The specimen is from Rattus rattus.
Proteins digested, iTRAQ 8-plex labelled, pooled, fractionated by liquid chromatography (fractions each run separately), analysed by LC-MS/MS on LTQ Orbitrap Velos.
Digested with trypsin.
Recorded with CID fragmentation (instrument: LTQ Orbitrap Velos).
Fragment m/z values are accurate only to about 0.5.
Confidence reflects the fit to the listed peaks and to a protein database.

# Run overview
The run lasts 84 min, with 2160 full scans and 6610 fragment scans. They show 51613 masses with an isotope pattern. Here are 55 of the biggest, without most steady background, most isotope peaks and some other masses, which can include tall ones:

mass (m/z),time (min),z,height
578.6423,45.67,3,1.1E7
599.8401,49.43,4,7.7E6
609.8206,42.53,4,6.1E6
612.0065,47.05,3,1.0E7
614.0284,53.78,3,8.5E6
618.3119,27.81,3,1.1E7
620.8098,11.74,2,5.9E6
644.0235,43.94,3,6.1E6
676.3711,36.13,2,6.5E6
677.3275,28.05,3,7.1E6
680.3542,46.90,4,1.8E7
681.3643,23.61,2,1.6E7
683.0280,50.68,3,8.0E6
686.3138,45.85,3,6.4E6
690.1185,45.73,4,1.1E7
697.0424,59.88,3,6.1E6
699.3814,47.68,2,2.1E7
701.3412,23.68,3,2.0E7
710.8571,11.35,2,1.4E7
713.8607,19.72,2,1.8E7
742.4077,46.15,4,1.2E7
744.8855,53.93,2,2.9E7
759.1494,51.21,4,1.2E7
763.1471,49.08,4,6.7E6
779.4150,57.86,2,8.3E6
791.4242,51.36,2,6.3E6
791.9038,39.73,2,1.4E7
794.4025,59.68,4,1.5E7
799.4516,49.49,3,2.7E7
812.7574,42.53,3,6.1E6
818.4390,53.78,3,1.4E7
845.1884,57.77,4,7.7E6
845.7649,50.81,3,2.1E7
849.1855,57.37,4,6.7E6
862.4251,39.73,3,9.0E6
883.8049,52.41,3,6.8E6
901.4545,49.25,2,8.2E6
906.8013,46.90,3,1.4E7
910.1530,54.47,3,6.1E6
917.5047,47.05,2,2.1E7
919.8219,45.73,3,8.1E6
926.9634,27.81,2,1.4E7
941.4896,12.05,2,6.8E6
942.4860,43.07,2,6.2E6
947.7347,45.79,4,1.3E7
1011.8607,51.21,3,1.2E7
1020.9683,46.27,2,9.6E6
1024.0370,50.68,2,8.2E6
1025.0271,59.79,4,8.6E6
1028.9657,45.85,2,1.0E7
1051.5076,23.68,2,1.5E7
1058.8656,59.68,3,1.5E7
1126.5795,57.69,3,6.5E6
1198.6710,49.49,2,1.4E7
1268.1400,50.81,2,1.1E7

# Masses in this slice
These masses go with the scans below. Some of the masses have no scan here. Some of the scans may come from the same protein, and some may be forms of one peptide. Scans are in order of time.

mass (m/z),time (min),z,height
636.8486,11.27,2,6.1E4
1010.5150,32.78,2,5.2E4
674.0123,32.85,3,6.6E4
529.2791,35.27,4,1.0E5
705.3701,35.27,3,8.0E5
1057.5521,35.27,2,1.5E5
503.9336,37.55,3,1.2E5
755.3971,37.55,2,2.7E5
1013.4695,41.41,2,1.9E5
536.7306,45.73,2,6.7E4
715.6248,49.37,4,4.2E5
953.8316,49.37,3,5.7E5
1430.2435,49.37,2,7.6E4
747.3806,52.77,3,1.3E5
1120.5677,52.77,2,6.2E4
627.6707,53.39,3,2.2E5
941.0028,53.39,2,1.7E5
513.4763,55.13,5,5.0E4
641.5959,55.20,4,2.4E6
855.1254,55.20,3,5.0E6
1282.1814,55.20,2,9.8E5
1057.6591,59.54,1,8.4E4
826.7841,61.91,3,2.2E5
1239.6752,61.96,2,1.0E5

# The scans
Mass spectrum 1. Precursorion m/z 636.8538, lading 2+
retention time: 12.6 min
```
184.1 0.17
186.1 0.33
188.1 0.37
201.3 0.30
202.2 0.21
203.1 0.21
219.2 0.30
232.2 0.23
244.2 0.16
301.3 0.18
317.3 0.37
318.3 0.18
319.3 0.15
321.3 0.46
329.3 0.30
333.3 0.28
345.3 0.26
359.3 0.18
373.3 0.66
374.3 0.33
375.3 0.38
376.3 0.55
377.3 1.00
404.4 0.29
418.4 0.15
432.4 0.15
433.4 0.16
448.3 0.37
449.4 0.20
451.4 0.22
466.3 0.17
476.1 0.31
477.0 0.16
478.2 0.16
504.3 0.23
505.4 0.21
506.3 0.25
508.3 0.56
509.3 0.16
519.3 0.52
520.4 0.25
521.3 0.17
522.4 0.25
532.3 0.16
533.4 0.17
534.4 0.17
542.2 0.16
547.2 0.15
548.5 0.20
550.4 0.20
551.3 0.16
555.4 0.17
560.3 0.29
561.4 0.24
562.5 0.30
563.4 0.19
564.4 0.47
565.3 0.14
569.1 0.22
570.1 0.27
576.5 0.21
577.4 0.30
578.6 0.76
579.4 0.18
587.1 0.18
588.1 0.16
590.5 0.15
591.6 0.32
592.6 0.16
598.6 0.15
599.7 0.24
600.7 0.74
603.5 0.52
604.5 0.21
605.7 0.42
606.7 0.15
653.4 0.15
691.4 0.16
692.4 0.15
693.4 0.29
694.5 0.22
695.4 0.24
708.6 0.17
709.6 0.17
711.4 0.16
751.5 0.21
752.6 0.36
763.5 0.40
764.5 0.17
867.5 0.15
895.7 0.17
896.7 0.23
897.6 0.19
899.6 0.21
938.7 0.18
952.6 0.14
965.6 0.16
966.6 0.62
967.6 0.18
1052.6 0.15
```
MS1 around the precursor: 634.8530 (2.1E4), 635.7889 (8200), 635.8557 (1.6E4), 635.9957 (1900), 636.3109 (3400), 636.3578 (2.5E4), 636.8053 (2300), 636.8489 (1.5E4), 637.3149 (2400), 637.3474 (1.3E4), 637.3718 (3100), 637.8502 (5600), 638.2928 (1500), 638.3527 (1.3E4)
Identified fragments: 451.4: y1 | 522.4: y2 | 895.7: y5 | 448.3: y5^2 | 952.6: y6 | 321.3: b2 | 433.4: y1-H2O | 504.3: y2-H2O
Proposed peptide: [Acetyl]-MM[Oxidation]GLIFAK[iTRAQ8plex] [40%] or [Acetyl]-M[Oxidation]MGLIFAK[iTRAQ8plex] [25%] or other [35%]
The peaks do not settle the modification site.
From: ADP-ribosylation factor like GTPase 5B (Arl5b, G3V9B1, Rattus norvegicus), if the peptide is right

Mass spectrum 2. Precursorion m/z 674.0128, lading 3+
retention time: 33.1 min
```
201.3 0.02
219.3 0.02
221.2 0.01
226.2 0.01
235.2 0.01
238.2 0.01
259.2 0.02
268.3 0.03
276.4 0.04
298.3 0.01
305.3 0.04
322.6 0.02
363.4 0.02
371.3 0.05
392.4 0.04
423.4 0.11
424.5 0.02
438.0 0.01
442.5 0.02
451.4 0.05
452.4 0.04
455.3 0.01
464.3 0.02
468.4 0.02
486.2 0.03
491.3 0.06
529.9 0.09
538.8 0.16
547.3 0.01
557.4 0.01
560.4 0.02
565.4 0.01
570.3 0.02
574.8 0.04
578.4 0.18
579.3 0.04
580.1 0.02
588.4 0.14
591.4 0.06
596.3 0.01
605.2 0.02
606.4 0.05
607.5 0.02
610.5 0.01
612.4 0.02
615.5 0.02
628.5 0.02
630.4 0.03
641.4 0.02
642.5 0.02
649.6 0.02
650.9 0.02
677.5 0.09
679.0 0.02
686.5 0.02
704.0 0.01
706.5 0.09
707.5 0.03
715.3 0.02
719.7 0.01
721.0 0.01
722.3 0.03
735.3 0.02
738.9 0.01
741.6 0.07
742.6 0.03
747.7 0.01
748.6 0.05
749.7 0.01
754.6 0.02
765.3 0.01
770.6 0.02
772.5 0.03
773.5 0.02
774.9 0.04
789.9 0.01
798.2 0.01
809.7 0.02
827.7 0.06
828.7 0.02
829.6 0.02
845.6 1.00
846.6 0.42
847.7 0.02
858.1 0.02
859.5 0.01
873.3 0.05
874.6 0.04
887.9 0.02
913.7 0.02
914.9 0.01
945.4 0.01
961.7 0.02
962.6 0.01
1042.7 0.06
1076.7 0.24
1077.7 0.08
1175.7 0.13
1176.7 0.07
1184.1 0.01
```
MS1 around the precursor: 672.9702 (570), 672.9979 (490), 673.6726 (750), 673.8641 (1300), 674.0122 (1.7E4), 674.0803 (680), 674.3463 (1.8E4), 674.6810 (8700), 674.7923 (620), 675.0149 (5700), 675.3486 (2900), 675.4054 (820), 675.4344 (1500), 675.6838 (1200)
Identified fragments: 276.4: y2 | 491.3: y4 | 578.4: y5 | 677.5: y6 | 748.6: y7 | 845.6: y8 | 423.4: y8^2 | 392.4: b1 | 591.4: b3 | 706.5: b4 | 1076.7: b8 | 538.8: b8^2 | 1175.7: b9 | 588.4: b9^2 | 560.4: y5-H2O | 529.9: b8-H2O^2 | 579.3: y5 isotope | 707.5: b4 isotope | 749.7: y7 isotope | 846.6: y8 isotope | 1077.7: b8 isotope | 1176.7: b9 isotope
Proposed peptide: [iTRAQ8plex]-SAQDPASDVPAVSQSTR [99%]
From: Adenomatous polyposis coli protein (Apc, P70478, Rattus norvegicus)

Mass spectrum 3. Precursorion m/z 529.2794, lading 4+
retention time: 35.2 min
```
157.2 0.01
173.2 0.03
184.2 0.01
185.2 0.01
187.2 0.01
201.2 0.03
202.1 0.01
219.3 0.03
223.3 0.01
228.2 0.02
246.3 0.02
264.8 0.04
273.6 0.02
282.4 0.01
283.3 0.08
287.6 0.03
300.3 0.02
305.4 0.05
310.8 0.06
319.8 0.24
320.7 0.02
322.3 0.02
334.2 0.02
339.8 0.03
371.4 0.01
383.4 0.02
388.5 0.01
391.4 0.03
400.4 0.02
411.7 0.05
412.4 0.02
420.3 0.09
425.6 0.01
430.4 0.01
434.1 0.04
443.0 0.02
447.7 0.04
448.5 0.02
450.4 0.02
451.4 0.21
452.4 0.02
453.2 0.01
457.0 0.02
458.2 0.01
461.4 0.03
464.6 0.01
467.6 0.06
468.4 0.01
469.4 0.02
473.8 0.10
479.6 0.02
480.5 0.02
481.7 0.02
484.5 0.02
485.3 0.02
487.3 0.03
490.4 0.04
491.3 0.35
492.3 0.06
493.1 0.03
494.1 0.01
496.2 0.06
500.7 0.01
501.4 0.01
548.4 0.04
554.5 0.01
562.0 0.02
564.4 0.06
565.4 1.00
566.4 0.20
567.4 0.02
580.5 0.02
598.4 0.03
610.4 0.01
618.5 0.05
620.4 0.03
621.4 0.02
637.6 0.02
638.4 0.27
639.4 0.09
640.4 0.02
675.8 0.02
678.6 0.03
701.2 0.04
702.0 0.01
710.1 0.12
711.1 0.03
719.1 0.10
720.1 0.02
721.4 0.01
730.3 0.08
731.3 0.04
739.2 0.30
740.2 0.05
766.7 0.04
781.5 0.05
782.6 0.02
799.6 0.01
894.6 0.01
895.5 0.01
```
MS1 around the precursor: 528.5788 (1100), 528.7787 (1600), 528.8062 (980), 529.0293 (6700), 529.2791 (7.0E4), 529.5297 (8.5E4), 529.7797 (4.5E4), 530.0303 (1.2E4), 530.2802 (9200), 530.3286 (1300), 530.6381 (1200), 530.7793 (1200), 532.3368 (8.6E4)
Identified fragments: 451.4: y1 | 565.4: y2 | 283.3: y2^2 | 678.6: y3 | 739.2: y11^2 | 420.3: b1 | 491.3: b2 | 638.4: b3 | 319.8: b3^2 | 719.1: b11^2 | 548.4: y2-NH3 | 620.4: b3-H2O | 710.1: b11-H2O^2 | 452.4: y1 isotope | 492.3: b2 isotope | 566.4: y2 isotope | 639.4: b3 isotope
Proposed peptide: [iTRAQ8plex]-DAM[Oxidation]PSDANLNSINK[iTRAQ8plex] [99%]
From: Protein phosphatase 3 catalytic subunit alpha (Ppp3ca, P63329, Rattus norvegicus)

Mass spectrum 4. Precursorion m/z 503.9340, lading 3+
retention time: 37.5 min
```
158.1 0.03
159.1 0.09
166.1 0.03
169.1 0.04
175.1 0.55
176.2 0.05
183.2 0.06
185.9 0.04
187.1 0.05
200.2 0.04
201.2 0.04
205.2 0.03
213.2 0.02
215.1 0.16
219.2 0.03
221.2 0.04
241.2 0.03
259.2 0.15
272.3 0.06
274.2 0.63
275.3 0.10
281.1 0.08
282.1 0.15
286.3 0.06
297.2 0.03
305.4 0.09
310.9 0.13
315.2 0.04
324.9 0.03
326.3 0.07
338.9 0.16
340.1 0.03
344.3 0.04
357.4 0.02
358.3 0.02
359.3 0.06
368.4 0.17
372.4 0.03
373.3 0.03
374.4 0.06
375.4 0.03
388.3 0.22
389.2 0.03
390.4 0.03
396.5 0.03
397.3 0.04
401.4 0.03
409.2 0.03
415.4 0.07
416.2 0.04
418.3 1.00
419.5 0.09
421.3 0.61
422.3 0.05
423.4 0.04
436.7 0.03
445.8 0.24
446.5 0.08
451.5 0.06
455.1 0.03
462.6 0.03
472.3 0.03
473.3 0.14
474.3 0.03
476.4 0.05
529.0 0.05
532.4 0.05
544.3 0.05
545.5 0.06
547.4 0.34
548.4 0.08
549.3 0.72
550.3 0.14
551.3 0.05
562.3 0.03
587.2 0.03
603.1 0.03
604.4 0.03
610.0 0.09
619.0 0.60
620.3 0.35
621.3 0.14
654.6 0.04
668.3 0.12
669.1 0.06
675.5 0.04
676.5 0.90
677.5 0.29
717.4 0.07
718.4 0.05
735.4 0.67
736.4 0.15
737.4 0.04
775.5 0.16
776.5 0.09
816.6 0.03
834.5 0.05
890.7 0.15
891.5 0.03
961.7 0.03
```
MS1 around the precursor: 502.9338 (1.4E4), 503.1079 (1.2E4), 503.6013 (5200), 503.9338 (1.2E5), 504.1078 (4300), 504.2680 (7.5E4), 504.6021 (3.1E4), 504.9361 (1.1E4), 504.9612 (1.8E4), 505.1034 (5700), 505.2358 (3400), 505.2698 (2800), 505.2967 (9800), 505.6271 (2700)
Identified fragments: 175.1: y1 | 274.2: y2 | 421.3: y3 | 549.3: y4 | 620.3: y5 | 310.9: y5^2 | 735.4: y6 | 368.4: y6^2 | 834.5: y7 | 547.4: b2 | 676.5: b3 | 338.9: b3^2 | 775.5: b4 | 388.3: b4^2 | 445.8: b5^2 | 619.0: b8^2 | 668.3: b9^2 | 158.1: y1-NH3 | 610.0: b8-H2O^2 | 422.3: y3 isotope | 548.4: b2 isotope | 550.3: y4 isotope | 621.3: y5 isotope | 677.5: b3 isotope | 736.4: y6 isotope | 776.5: b4 isotope
Proposed peptide: [iTRAQ8plex]-IEEVDAQM[Oxidation]VR [99%]
From: Cytochrome b-c1 complex subunit 1, mitochondrial (Uqcrc1, Q68FY0, Rattus norvegicus)

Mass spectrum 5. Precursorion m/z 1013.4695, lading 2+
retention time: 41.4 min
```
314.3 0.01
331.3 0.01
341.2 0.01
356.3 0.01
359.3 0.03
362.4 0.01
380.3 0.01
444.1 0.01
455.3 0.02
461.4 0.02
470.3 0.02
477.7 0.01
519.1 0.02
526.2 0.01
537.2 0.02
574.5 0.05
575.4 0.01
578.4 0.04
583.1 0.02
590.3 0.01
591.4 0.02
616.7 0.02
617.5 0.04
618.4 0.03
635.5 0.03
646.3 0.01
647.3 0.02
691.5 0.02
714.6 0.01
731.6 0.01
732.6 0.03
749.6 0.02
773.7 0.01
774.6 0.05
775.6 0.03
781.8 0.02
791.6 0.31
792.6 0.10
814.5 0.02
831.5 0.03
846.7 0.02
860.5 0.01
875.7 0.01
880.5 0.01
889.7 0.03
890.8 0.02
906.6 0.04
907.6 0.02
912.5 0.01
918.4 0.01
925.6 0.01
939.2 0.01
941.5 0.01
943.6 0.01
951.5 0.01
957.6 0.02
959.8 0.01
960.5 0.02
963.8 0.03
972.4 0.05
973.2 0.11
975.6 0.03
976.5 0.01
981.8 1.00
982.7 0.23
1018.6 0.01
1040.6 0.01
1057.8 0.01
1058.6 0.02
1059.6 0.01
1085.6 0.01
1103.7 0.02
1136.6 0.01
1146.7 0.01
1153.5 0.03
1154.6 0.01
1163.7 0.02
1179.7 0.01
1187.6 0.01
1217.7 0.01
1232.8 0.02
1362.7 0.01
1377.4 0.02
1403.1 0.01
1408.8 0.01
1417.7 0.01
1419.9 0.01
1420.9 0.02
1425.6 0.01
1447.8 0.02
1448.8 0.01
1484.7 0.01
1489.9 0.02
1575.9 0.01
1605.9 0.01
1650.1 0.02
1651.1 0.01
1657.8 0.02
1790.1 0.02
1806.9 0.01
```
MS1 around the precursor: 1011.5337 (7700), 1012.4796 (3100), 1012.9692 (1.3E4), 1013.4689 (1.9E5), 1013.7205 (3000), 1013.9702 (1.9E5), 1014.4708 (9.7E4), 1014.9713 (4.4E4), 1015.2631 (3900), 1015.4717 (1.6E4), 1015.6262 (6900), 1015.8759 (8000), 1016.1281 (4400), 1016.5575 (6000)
Identified fragments: 791.6: y6 | 906.6: y7 | 647.3: b8 | 461.4: y3-NH3 | 574.5: y4-NH3 | 889.7: y7-NH3 | 973.2: b11-H2O | 575.4: y4-NH3 isotope | 792.6: y6 isotope | 907.6: y7 isotope
Proposed peptide: [Acetyl]-AM[Oxidation]GSGGAGSEQEDTVLFRR [90%]
From: Survival motor neuron protein (Q2KP10, Rattus norvegicus)

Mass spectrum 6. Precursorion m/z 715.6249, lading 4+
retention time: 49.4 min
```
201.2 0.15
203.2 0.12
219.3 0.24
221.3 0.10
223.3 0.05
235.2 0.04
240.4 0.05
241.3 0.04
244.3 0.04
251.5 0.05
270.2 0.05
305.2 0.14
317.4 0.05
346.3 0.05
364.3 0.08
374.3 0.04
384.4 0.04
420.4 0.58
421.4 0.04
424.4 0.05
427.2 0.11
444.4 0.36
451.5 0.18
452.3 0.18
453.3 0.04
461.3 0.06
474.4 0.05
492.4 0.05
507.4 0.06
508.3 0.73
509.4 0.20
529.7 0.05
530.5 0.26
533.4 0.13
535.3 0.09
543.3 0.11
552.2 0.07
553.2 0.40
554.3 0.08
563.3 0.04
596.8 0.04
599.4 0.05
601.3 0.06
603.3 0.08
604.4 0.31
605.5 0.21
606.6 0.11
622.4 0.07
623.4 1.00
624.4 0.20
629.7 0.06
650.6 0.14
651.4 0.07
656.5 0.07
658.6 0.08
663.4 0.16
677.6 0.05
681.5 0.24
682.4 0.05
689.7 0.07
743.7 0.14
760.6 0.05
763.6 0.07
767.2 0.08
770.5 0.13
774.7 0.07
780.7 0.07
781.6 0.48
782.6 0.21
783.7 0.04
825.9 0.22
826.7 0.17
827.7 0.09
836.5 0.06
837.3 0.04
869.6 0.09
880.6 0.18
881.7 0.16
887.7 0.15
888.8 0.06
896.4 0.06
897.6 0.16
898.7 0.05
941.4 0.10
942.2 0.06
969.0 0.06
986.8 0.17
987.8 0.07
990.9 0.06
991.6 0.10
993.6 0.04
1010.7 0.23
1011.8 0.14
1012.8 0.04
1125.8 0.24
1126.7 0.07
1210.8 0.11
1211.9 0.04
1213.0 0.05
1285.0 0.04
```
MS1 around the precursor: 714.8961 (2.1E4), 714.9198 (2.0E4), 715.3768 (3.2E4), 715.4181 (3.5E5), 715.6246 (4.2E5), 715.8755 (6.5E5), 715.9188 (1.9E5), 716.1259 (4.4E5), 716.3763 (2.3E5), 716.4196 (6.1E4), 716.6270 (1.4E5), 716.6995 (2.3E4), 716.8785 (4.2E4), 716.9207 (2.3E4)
Identified fragments: 451.5: y1 | 508.3: y2 | 623.4: y3 | 781.6: y5 | 880.6: y6 | 825.9: y14^2 | 305.2: b2 | 553.2: b4 | 1210.8: b7 | 941.4: b14^2 | 535.3: b4-H2O | 663.4: b5-H2O | 509.4: y2 isotope | 554.3: b4 isotope | 624.4: y3 isotope | 782.6: y5 isotope | 1211.9: b7 isotope
Proposed peptide: [Acetyl]-M[Oxidation]DFTQPK[iTRAQ8plex]PATALC[Carbamidomethyl]GVVSADGK[iTRAQ8plex] [99%]
From: Sister chromatid cohesion protein PDS5 homolog A (Pds5a, A4L9P7, Rattus norvegicus)

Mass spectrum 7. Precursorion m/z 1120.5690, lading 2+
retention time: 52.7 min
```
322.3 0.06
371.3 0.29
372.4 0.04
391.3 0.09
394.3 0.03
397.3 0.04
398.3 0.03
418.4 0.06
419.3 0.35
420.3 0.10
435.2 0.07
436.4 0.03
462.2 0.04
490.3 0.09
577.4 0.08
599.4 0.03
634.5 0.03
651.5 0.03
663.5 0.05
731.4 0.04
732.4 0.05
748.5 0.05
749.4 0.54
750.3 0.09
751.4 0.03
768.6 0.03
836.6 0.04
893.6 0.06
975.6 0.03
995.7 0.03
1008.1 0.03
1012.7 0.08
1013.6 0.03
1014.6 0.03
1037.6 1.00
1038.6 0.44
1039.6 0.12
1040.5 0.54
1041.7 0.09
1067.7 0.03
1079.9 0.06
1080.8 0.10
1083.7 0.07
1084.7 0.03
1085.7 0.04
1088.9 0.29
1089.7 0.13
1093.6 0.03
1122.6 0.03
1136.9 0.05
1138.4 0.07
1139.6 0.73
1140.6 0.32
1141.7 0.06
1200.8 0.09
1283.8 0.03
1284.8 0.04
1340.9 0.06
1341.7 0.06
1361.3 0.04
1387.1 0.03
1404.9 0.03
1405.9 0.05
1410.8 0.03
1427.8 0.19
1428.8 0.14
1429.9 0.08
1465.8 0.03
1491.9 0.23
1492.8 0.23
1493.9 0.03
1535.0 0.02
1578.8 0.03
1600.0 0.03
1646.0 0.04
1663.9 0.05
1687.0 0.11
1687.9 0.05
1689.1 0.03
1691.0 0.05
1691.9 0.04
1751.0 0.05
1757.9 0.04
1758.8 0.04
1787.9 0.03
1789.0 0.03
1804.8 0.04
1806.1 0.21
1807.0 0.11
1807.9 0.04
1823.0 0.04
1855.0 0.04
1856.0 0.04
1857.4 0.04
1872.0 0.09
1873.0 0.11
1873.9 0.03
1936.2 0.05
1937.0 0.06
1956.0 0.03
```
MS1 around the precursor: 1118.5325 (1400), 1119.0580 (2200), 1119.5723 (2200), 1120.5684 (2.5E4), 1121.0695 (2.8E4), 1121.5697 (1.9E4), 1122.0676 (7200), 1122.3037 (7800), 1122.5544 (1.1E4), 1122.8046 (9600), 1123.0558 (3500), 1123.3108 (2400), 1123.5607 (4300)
Identified fragments: 322.3: y2 | 435.2: y3 | 663.5: y5 | 1200.8: y10 | 1404.9: y12 | 1491.9: y13 | 1663.9: y15 | 1751.0: y16 | 419.3: b1 | 490.3: b2 | 577.4: b3 | 634.5: b4 | 749.4: b5 | 1040.5: b8 | 1139.6: b9 | 1691.0: b14 | 1806.1: b15 | 1083.7: y9-H2O | 731.4: b5-H2O | 732.4: b5-NH3 | 1122.6: b9-NH3 | 1787.9: b15-H2O | 391.3: a1 | 462.2: a2 | 420.3: b1 isotope | 750.3: b5 isotope | 1041.7: b8 isotope | 1140.6: b9 isotope | 1492.8: y13 isotope | 1691.9: b14 isotope | 1807.0: b15 isotope
Proposed peptide: [iTRAQ8plex]-NASGDSGFVPNNILDIM[Oxidation]R [99%]
From: Epidermal growth factor receptor kinase substrate 8 (Eps8, F1M3L7, Rattus norvegicus)

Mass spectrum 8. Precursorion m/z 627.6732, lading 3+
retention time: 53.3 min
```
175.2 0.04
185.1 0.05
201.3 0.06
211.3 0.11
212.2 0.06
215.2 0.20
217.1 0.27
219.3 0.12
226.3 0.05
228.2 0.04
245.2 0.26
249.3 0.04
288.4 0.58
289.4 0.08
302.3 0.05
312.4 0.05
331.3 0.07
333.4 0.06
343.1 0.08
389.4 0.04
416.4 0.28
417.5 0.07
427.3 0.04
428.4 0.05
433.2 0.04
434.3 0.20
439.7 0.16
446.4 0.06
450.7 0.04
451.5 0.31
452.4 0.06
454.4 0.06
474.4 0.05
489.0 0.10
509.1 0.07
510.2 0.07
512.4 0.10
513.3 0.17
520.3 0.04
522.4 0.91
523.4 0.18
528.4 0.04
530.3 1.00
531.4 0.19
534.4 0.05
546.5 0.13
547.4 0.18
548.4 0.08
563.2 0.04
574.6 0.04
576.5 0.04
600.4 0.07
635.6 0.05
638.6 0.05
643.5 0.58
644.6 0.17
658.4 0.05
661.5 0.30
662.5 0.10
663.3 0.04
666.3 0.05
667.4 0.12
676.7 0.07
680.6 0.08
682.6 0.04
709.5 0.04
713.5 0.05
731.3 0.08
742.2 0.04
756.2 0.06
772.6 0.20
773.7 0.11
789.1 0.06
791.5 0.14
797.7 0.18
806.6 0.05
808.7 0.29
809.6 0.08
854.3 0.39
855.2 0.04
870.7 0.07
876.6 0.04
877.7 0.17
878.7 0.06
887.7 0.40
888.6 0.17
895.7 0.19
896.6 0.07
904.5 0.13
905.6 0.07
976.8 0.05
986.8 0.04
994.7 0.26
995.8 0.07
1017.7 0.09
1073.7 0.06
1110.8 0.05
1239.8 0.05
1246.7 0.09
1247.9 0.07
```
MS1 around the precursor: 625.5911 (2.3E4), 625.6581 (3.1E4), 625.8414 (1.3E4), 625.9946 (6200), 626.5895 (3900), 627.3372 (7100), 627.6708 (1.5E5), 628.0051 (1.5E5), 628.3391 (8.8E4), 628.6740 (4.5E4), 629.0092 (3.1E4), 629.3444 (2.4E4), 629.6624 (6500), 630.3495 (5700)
Identified fragments: 175.2: y1 | 288.4: y2 | 416.4: y3 | 530.3: y4 | 643.5: y5 | 772.6: y6 | 887.7: y7 | 986.8: y8 | 1073.7: y9 | 434.3: b1 | 547.4: b2 | 661.5: b3 | 895.7: b5 | 994.7: b6 | 797.7: b11^2 | 854.3: b12^2 | 512.4: y4-H2O | 513.3: y4-NH3 | 791.5: b4-NH3 | 489.0: b6-H2O^2 | 546.5: b7-H2O^2 | 417.5: y3 isotope | 531.4: y4 isotope | 548.4: b2 isotope | 644.6: y5 isotope | 662.5: b3 isotope | 773.7: y6 isotope | 888.6: y7 isotope | 896.6: b5 isotope | 995.8: b6 isotope
Proposed peptide: [iTRAQ8plex]-ELNFSVDEINQIR [99%]
From: Ankyrin-3 (Ank3, O70511, Rattus norvegicus)

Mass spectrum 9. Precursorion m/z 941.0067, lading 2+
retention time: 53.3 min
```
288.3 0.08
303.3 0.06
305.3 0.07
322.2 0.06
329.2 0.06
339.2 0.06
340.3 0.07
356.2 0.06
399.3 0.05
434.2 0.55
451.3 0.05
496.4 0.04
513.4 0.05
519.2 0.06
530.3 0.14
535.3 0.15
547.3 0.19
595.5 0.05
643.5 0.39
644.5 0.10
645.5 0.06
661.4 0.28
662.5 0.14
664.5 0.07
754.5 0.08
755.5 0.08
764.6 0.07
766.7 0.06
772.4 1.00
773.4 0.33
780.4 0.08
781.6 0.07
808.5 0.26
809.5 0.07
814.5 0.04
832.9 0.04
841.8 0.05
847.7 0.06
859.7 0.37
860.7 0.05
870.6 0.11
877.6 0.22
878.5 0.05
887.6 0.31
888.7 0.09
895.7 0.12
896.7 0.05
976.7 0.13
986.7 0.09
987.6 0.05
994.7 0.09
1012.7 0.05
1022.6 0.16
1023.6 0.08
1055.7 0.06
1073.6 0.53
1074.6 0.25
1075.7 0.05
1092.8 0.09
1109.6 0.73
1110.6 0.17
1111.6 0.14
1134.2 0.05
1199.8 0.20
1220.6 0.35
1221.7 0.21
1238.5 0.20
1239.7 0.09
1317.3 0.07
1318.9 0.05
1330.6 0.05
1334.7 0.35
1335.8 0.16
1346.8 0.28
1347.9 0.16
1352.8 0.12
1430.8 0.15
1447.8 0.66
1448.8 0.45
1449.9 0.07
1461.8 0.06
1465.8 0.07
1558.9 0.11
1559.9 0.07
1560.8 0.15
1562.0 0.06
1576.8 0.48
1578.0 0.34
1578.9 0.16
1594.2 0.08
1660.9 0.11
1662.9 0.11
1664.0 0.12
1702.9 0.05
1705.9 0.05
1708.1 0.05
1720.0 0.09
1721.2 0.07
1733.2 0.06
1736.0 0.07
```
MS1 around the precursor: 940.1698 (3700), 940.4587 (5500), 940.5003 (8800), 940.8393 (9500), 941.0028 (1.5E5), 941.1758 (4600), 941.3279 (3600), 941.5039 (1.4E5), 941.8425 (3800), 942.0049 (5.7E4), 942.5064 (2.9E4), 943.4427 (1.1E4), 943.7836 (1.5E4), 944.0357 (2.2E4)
Same neutral mass as scan 8, at another charge and at about the same time. Recurring here: scan 8's b6, y2, y4, y5, y6, y7, y8 and y9.
Identified fragments: 288.3: y2 | 530.3: y4 | 643.5: y5 | 772.4: y6 | 887.6: y7 | 986.7: y8 | 1073.6: y9 | 1220.6: y10 | 1334.7: y11 | 1447.8: y12 | 434.2: b1 | 547.3: b2 | 661.4: b3 | 808.5: b4 | 895.7: b5 | 994.7: b6 | 1109.6: b7 | 1465.8: b10 | 399.3: y3-NH3 | 513.4: y4-NH3 | 754.5: y6-H2O | 1055.7: y9-H2O | 1430.8: y12-NH3 | 877.6: b5-H2O | 1576.8: b11-NH3 | 780.4: a4 | 644.5: y5 isotope | 662.5: b3 isotope | 773.4: y6 isotope | 809.5: b4 isotope | 888.7: y7 isotope | 896.7: b5 isotope | 987.6: y8 isotope | 1074.6: y9 isotope | 1110.6: b7 isotope | 1221.7: y10 isotope | 1335.8: y11 isotope | 1448.8: y12 isotope | 1578.0: b11-NH3 isotope
Proposed peptide: [iTRAQ8plex]-ELNFSVDEINQIR [99%]
From: Ankyrin-3 (Ank3, O70511, Rattus norvegicus)

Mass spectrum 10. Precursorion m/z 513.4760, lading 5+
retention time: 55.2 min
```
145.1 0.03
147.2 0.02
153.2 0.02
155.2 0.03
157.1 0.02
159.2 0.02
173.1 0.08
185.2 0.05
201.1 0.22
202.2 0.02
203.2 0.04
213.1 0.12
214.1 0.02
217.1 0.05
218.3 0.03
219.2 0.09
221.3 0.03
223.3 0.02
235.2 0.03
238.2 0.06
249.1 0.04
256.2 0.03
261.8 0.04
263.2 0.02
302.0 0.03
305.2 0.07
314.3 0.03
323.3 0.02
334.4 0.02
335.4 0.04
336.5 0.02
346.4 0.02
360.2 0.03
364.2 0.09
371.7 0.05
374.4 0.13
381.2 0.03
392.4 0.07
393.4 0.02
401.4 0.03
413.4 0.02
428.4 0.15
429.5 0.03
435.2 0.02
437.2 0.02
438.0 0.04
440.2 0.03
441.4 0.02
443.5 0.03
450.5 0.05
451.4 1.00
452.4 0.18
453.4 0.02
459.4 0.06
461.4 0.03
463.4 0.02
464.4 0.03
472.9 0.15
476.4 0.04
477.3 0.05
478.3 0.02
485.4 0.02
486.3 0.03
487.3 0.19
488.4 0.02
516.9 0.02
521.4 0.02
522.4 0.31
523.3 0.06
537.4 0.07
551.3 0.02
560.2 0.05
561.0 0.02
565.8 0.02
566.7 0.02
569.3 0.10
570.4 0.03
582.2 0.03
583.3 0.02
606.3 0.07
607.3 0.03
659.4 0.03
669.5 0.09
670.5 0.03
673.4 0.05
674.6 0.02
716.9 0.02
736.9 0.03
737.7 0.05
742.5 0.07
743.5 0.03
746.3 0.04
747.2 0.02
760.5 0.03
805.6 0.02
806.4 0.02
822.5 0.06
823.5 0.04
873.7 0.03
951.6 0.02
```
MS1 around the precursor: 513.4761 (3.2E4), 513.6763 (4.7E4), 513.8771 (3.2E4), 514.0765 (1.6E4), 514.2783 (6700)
Identified fragments: 451.4: y1 | 522.4: y2 | 669.5: y3 | 392.4: b1 | 673.4: b4 | 760.5: b5 | 873.7: b6 | 472.9: b7^2 | 487.3: b2-H2O | 364.2: a1 | 393.4: b1 isotope | 452.4: y1 isotope | 488.4: b2-H2O isotope | 523.3: y2 isotope | 670.5: y3 isotope | 674.6: b4 isotope
Proposed peptide: [iTRAQ8plex]-SLPASLAEPDFVM[Oxidation]TDFAK[iTRAQ8plex] [99%]
From: Ubiquitin-like modifier-activating enzyme 1 (Uba1, Q5U300, Rattus norvegicus)

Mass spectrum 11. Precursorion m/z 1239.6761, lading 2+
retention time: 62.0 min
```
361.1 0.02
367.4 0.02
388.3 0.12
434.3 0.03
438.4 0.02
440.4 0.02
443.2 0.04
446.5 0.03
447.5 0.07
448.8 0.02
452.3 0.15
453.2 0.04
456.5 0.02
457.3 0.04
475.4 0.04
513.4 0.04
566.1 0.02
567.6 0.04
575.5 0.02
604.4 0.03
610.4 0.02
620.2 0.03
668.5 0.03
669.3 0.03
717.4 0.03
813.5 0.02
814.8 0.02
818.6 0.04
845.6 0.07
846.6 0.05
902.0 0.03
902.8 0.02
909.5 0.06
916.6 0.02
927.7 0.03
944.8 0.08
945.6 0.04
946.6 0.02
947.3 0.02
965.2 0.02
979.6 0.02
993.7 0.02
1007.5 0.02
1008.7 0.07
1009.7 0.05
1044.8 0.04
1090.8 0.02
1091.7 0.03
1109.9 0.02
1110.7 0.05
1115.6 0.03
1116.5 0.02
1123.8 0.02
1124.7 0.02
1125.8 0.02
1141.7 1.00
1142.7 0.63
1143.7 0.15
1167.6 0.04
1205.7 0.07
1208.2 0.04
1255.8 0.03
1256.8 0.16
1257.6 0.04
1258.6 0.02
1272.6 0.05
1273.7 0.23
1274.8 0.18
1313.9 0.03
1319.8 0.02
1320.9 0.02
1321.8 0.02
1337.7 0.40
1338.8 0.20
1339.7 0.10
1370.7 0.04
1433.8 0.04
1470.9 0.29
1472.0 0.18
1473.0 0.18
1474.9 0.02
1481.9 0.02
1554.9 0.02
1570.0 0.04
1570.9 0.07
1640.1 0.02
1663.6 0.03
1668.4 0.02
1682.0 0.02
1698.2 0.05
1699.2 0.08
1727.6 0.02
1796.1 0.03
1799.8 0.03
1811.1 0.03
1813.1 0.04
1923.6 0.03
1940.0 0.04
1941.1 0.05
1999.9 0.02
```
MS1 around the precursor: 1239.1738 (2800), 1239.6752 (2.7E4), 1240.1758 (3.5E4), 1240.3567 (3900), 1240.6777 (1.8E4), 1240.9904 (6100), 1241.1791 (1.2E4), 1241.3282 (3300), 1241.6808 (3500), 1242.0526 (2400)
Identified fragments: 575.5: y5 | 945.6: y8 | 1141.7: y10 | 1256.8: y11 | 1470.9: y13 | 1570.0: y14 | 1811.1: y16 | 1940.0: y17 | 452.3: b1 | 668.5: b3 | 909.5: b5 | 1008.7: b6 | 1337.7: b9 | 927.7: y8-H2O | 1091.7: b7-H2O | 1205.7: b8-NH3 | 1319.8: b9-H2O | 453.2: b1 isotope | 946.6: y8 isotope | 1009.7: b6 isotope | 1142.7: y10 isotope | 1338.8: b9 isotope | 1472.0: y13 isotope | 1941.1: y17 isotope
Proposed peptide: [iTRAQ8plex]-M[Oxidation]SELQVTLDPVQLESSLLR [99%]
From: Microtubule-actin cross-linking factor 1 (Macf1, D3ZHV2, Rattus norvegicus)

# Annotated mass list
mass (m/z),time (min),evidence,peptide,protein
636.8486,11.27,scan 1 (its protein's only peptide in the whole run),[Acetyl]-MM[Oxidation]GLIFAK[iTRAQ8plex] (only a guess),"Arl5b, if the peptide is right (rests on one peptide)"
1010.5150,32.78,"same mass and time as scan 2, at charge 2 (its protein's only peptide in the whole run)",[iTRAQ8plex]-SAQDPASDVPAVSQSTR,Apc (rests on one peptide)
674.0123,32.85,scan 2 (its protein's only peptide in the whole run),[iTRAQ8plex]-SAQDPASDVPAVSQSTR,Apc (rests on one peptide)
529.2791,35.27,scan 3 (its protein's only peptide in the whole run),[iTRAQ8plex]-DAM[Oxidation]PSDANLNSINK[iTRAQ8plex],Ppp3ca (rests on one peptide)
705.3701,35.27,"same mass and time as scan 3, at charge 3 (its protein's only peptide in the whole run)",[iTRAQ8plex]-DAM[Oxidation]PSDANLNSINK[iTRAQ8plex],Ppp3ca (rests on one peptide)
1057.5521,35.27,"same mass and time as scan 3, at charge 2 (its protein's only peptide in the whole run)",[iTRAQ8plex]-DAM[Oxidation]PSDANLNSINK[iTRAQ8plex],Ppp3ca (rests on one peptide)
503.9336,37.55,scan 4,[iTRAQ8plex]-IEEVDAQM[Oxidation]VR,Uqcrc1
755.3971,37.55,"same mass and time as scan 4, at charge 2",[iTRAQ8plex]-IEEVDAQM[Oxidation]VR,Uqcrc1
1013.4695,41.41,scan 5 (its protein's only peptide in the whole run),[Acetyl]-AM[Oxidation]GSGGAGSEQEDTVLFRR,Survival motor neuron protein (Q2KP10) (rests on one peptide)
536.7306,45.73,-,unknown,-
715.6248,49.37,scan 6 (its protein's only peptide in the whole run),[Acetyl]-M[Oxidation]DFTQPK[iTRAQ8plex]PATALC[Carbamidomethyl]GVVSADGK[iTRAQ8plex],Pds5a (rests on one peptide)
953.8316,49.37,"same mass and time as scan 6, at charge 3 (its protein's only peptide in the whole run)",[Acetyl]-M[Oxidation]DFTQPK[iTRAQ8plex]PATALC[Carbamidomethyl]GVVSADGK[iTRAQ8plex],Pds5a (rests on one peptide)
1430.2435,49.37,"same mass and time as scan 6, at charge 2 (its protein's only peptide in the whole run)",[Acetyl]-M[Oxidation]DFTQPK[iTRAQ8plex]PATALC[Carbamidomethyl]GVVSADGK[iTRAQ8plex],Pds5a (rests on one peptide)
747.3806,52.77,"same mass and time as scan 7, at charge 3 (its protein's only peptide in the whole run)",[iTRAQ8plex]-NASGDSGFVPNNILDIM[Oxidation]R,Eps8 (rests on one peptide)
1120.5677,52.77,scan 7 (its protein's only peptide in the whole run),[iTRAQ8plex]-NASGDSGFVPNNILDIM[Oxidation]R,Eps8 (rests on one peptide)
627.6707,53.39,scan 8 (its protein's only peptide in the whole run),[iTRAQ8plex]-ELNFSVDEINQIR,Ank3 (rests on one peptide)
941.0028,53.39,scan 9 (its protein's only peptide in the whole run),[iTRAQ8plex]-ELNFSVDEINQIR,Ank3 (rests on one peptide)
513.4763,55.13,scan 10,[iTRAQ8plex]-SLPASLAEPDFVM[Oxidation]TDFAK[iTRAQ8plex],Uba1
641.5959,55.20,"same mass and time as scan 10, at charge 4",[iTRAQ8plex]-SLPASLAEPDFVM[Oxidation]TDFAK[iTRAQ8plex],Uba1
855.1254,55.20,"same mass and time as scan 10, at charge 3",[iTRAQ8plex]-SLPASLAEPDFVM[Oxidation]TDFAK[iTRAQ8plex],Uba1
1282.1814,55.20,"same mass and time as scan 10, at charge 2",[iTRAQ8plex]-SLPASLAEPDFVM[Oxidation]TDFAK[iTRAQ8plex],Uba1
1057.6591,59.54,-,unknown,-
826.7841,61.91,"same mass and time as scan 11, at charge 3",[iTRAQ8plex]-M[Oxidation]SELQVTLDPVQLESSLLR,Macf1
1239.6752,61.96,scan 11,[iTRAQ8plex]-M[Oxidation]SELQVTLDPVQLESSLLR,Macf1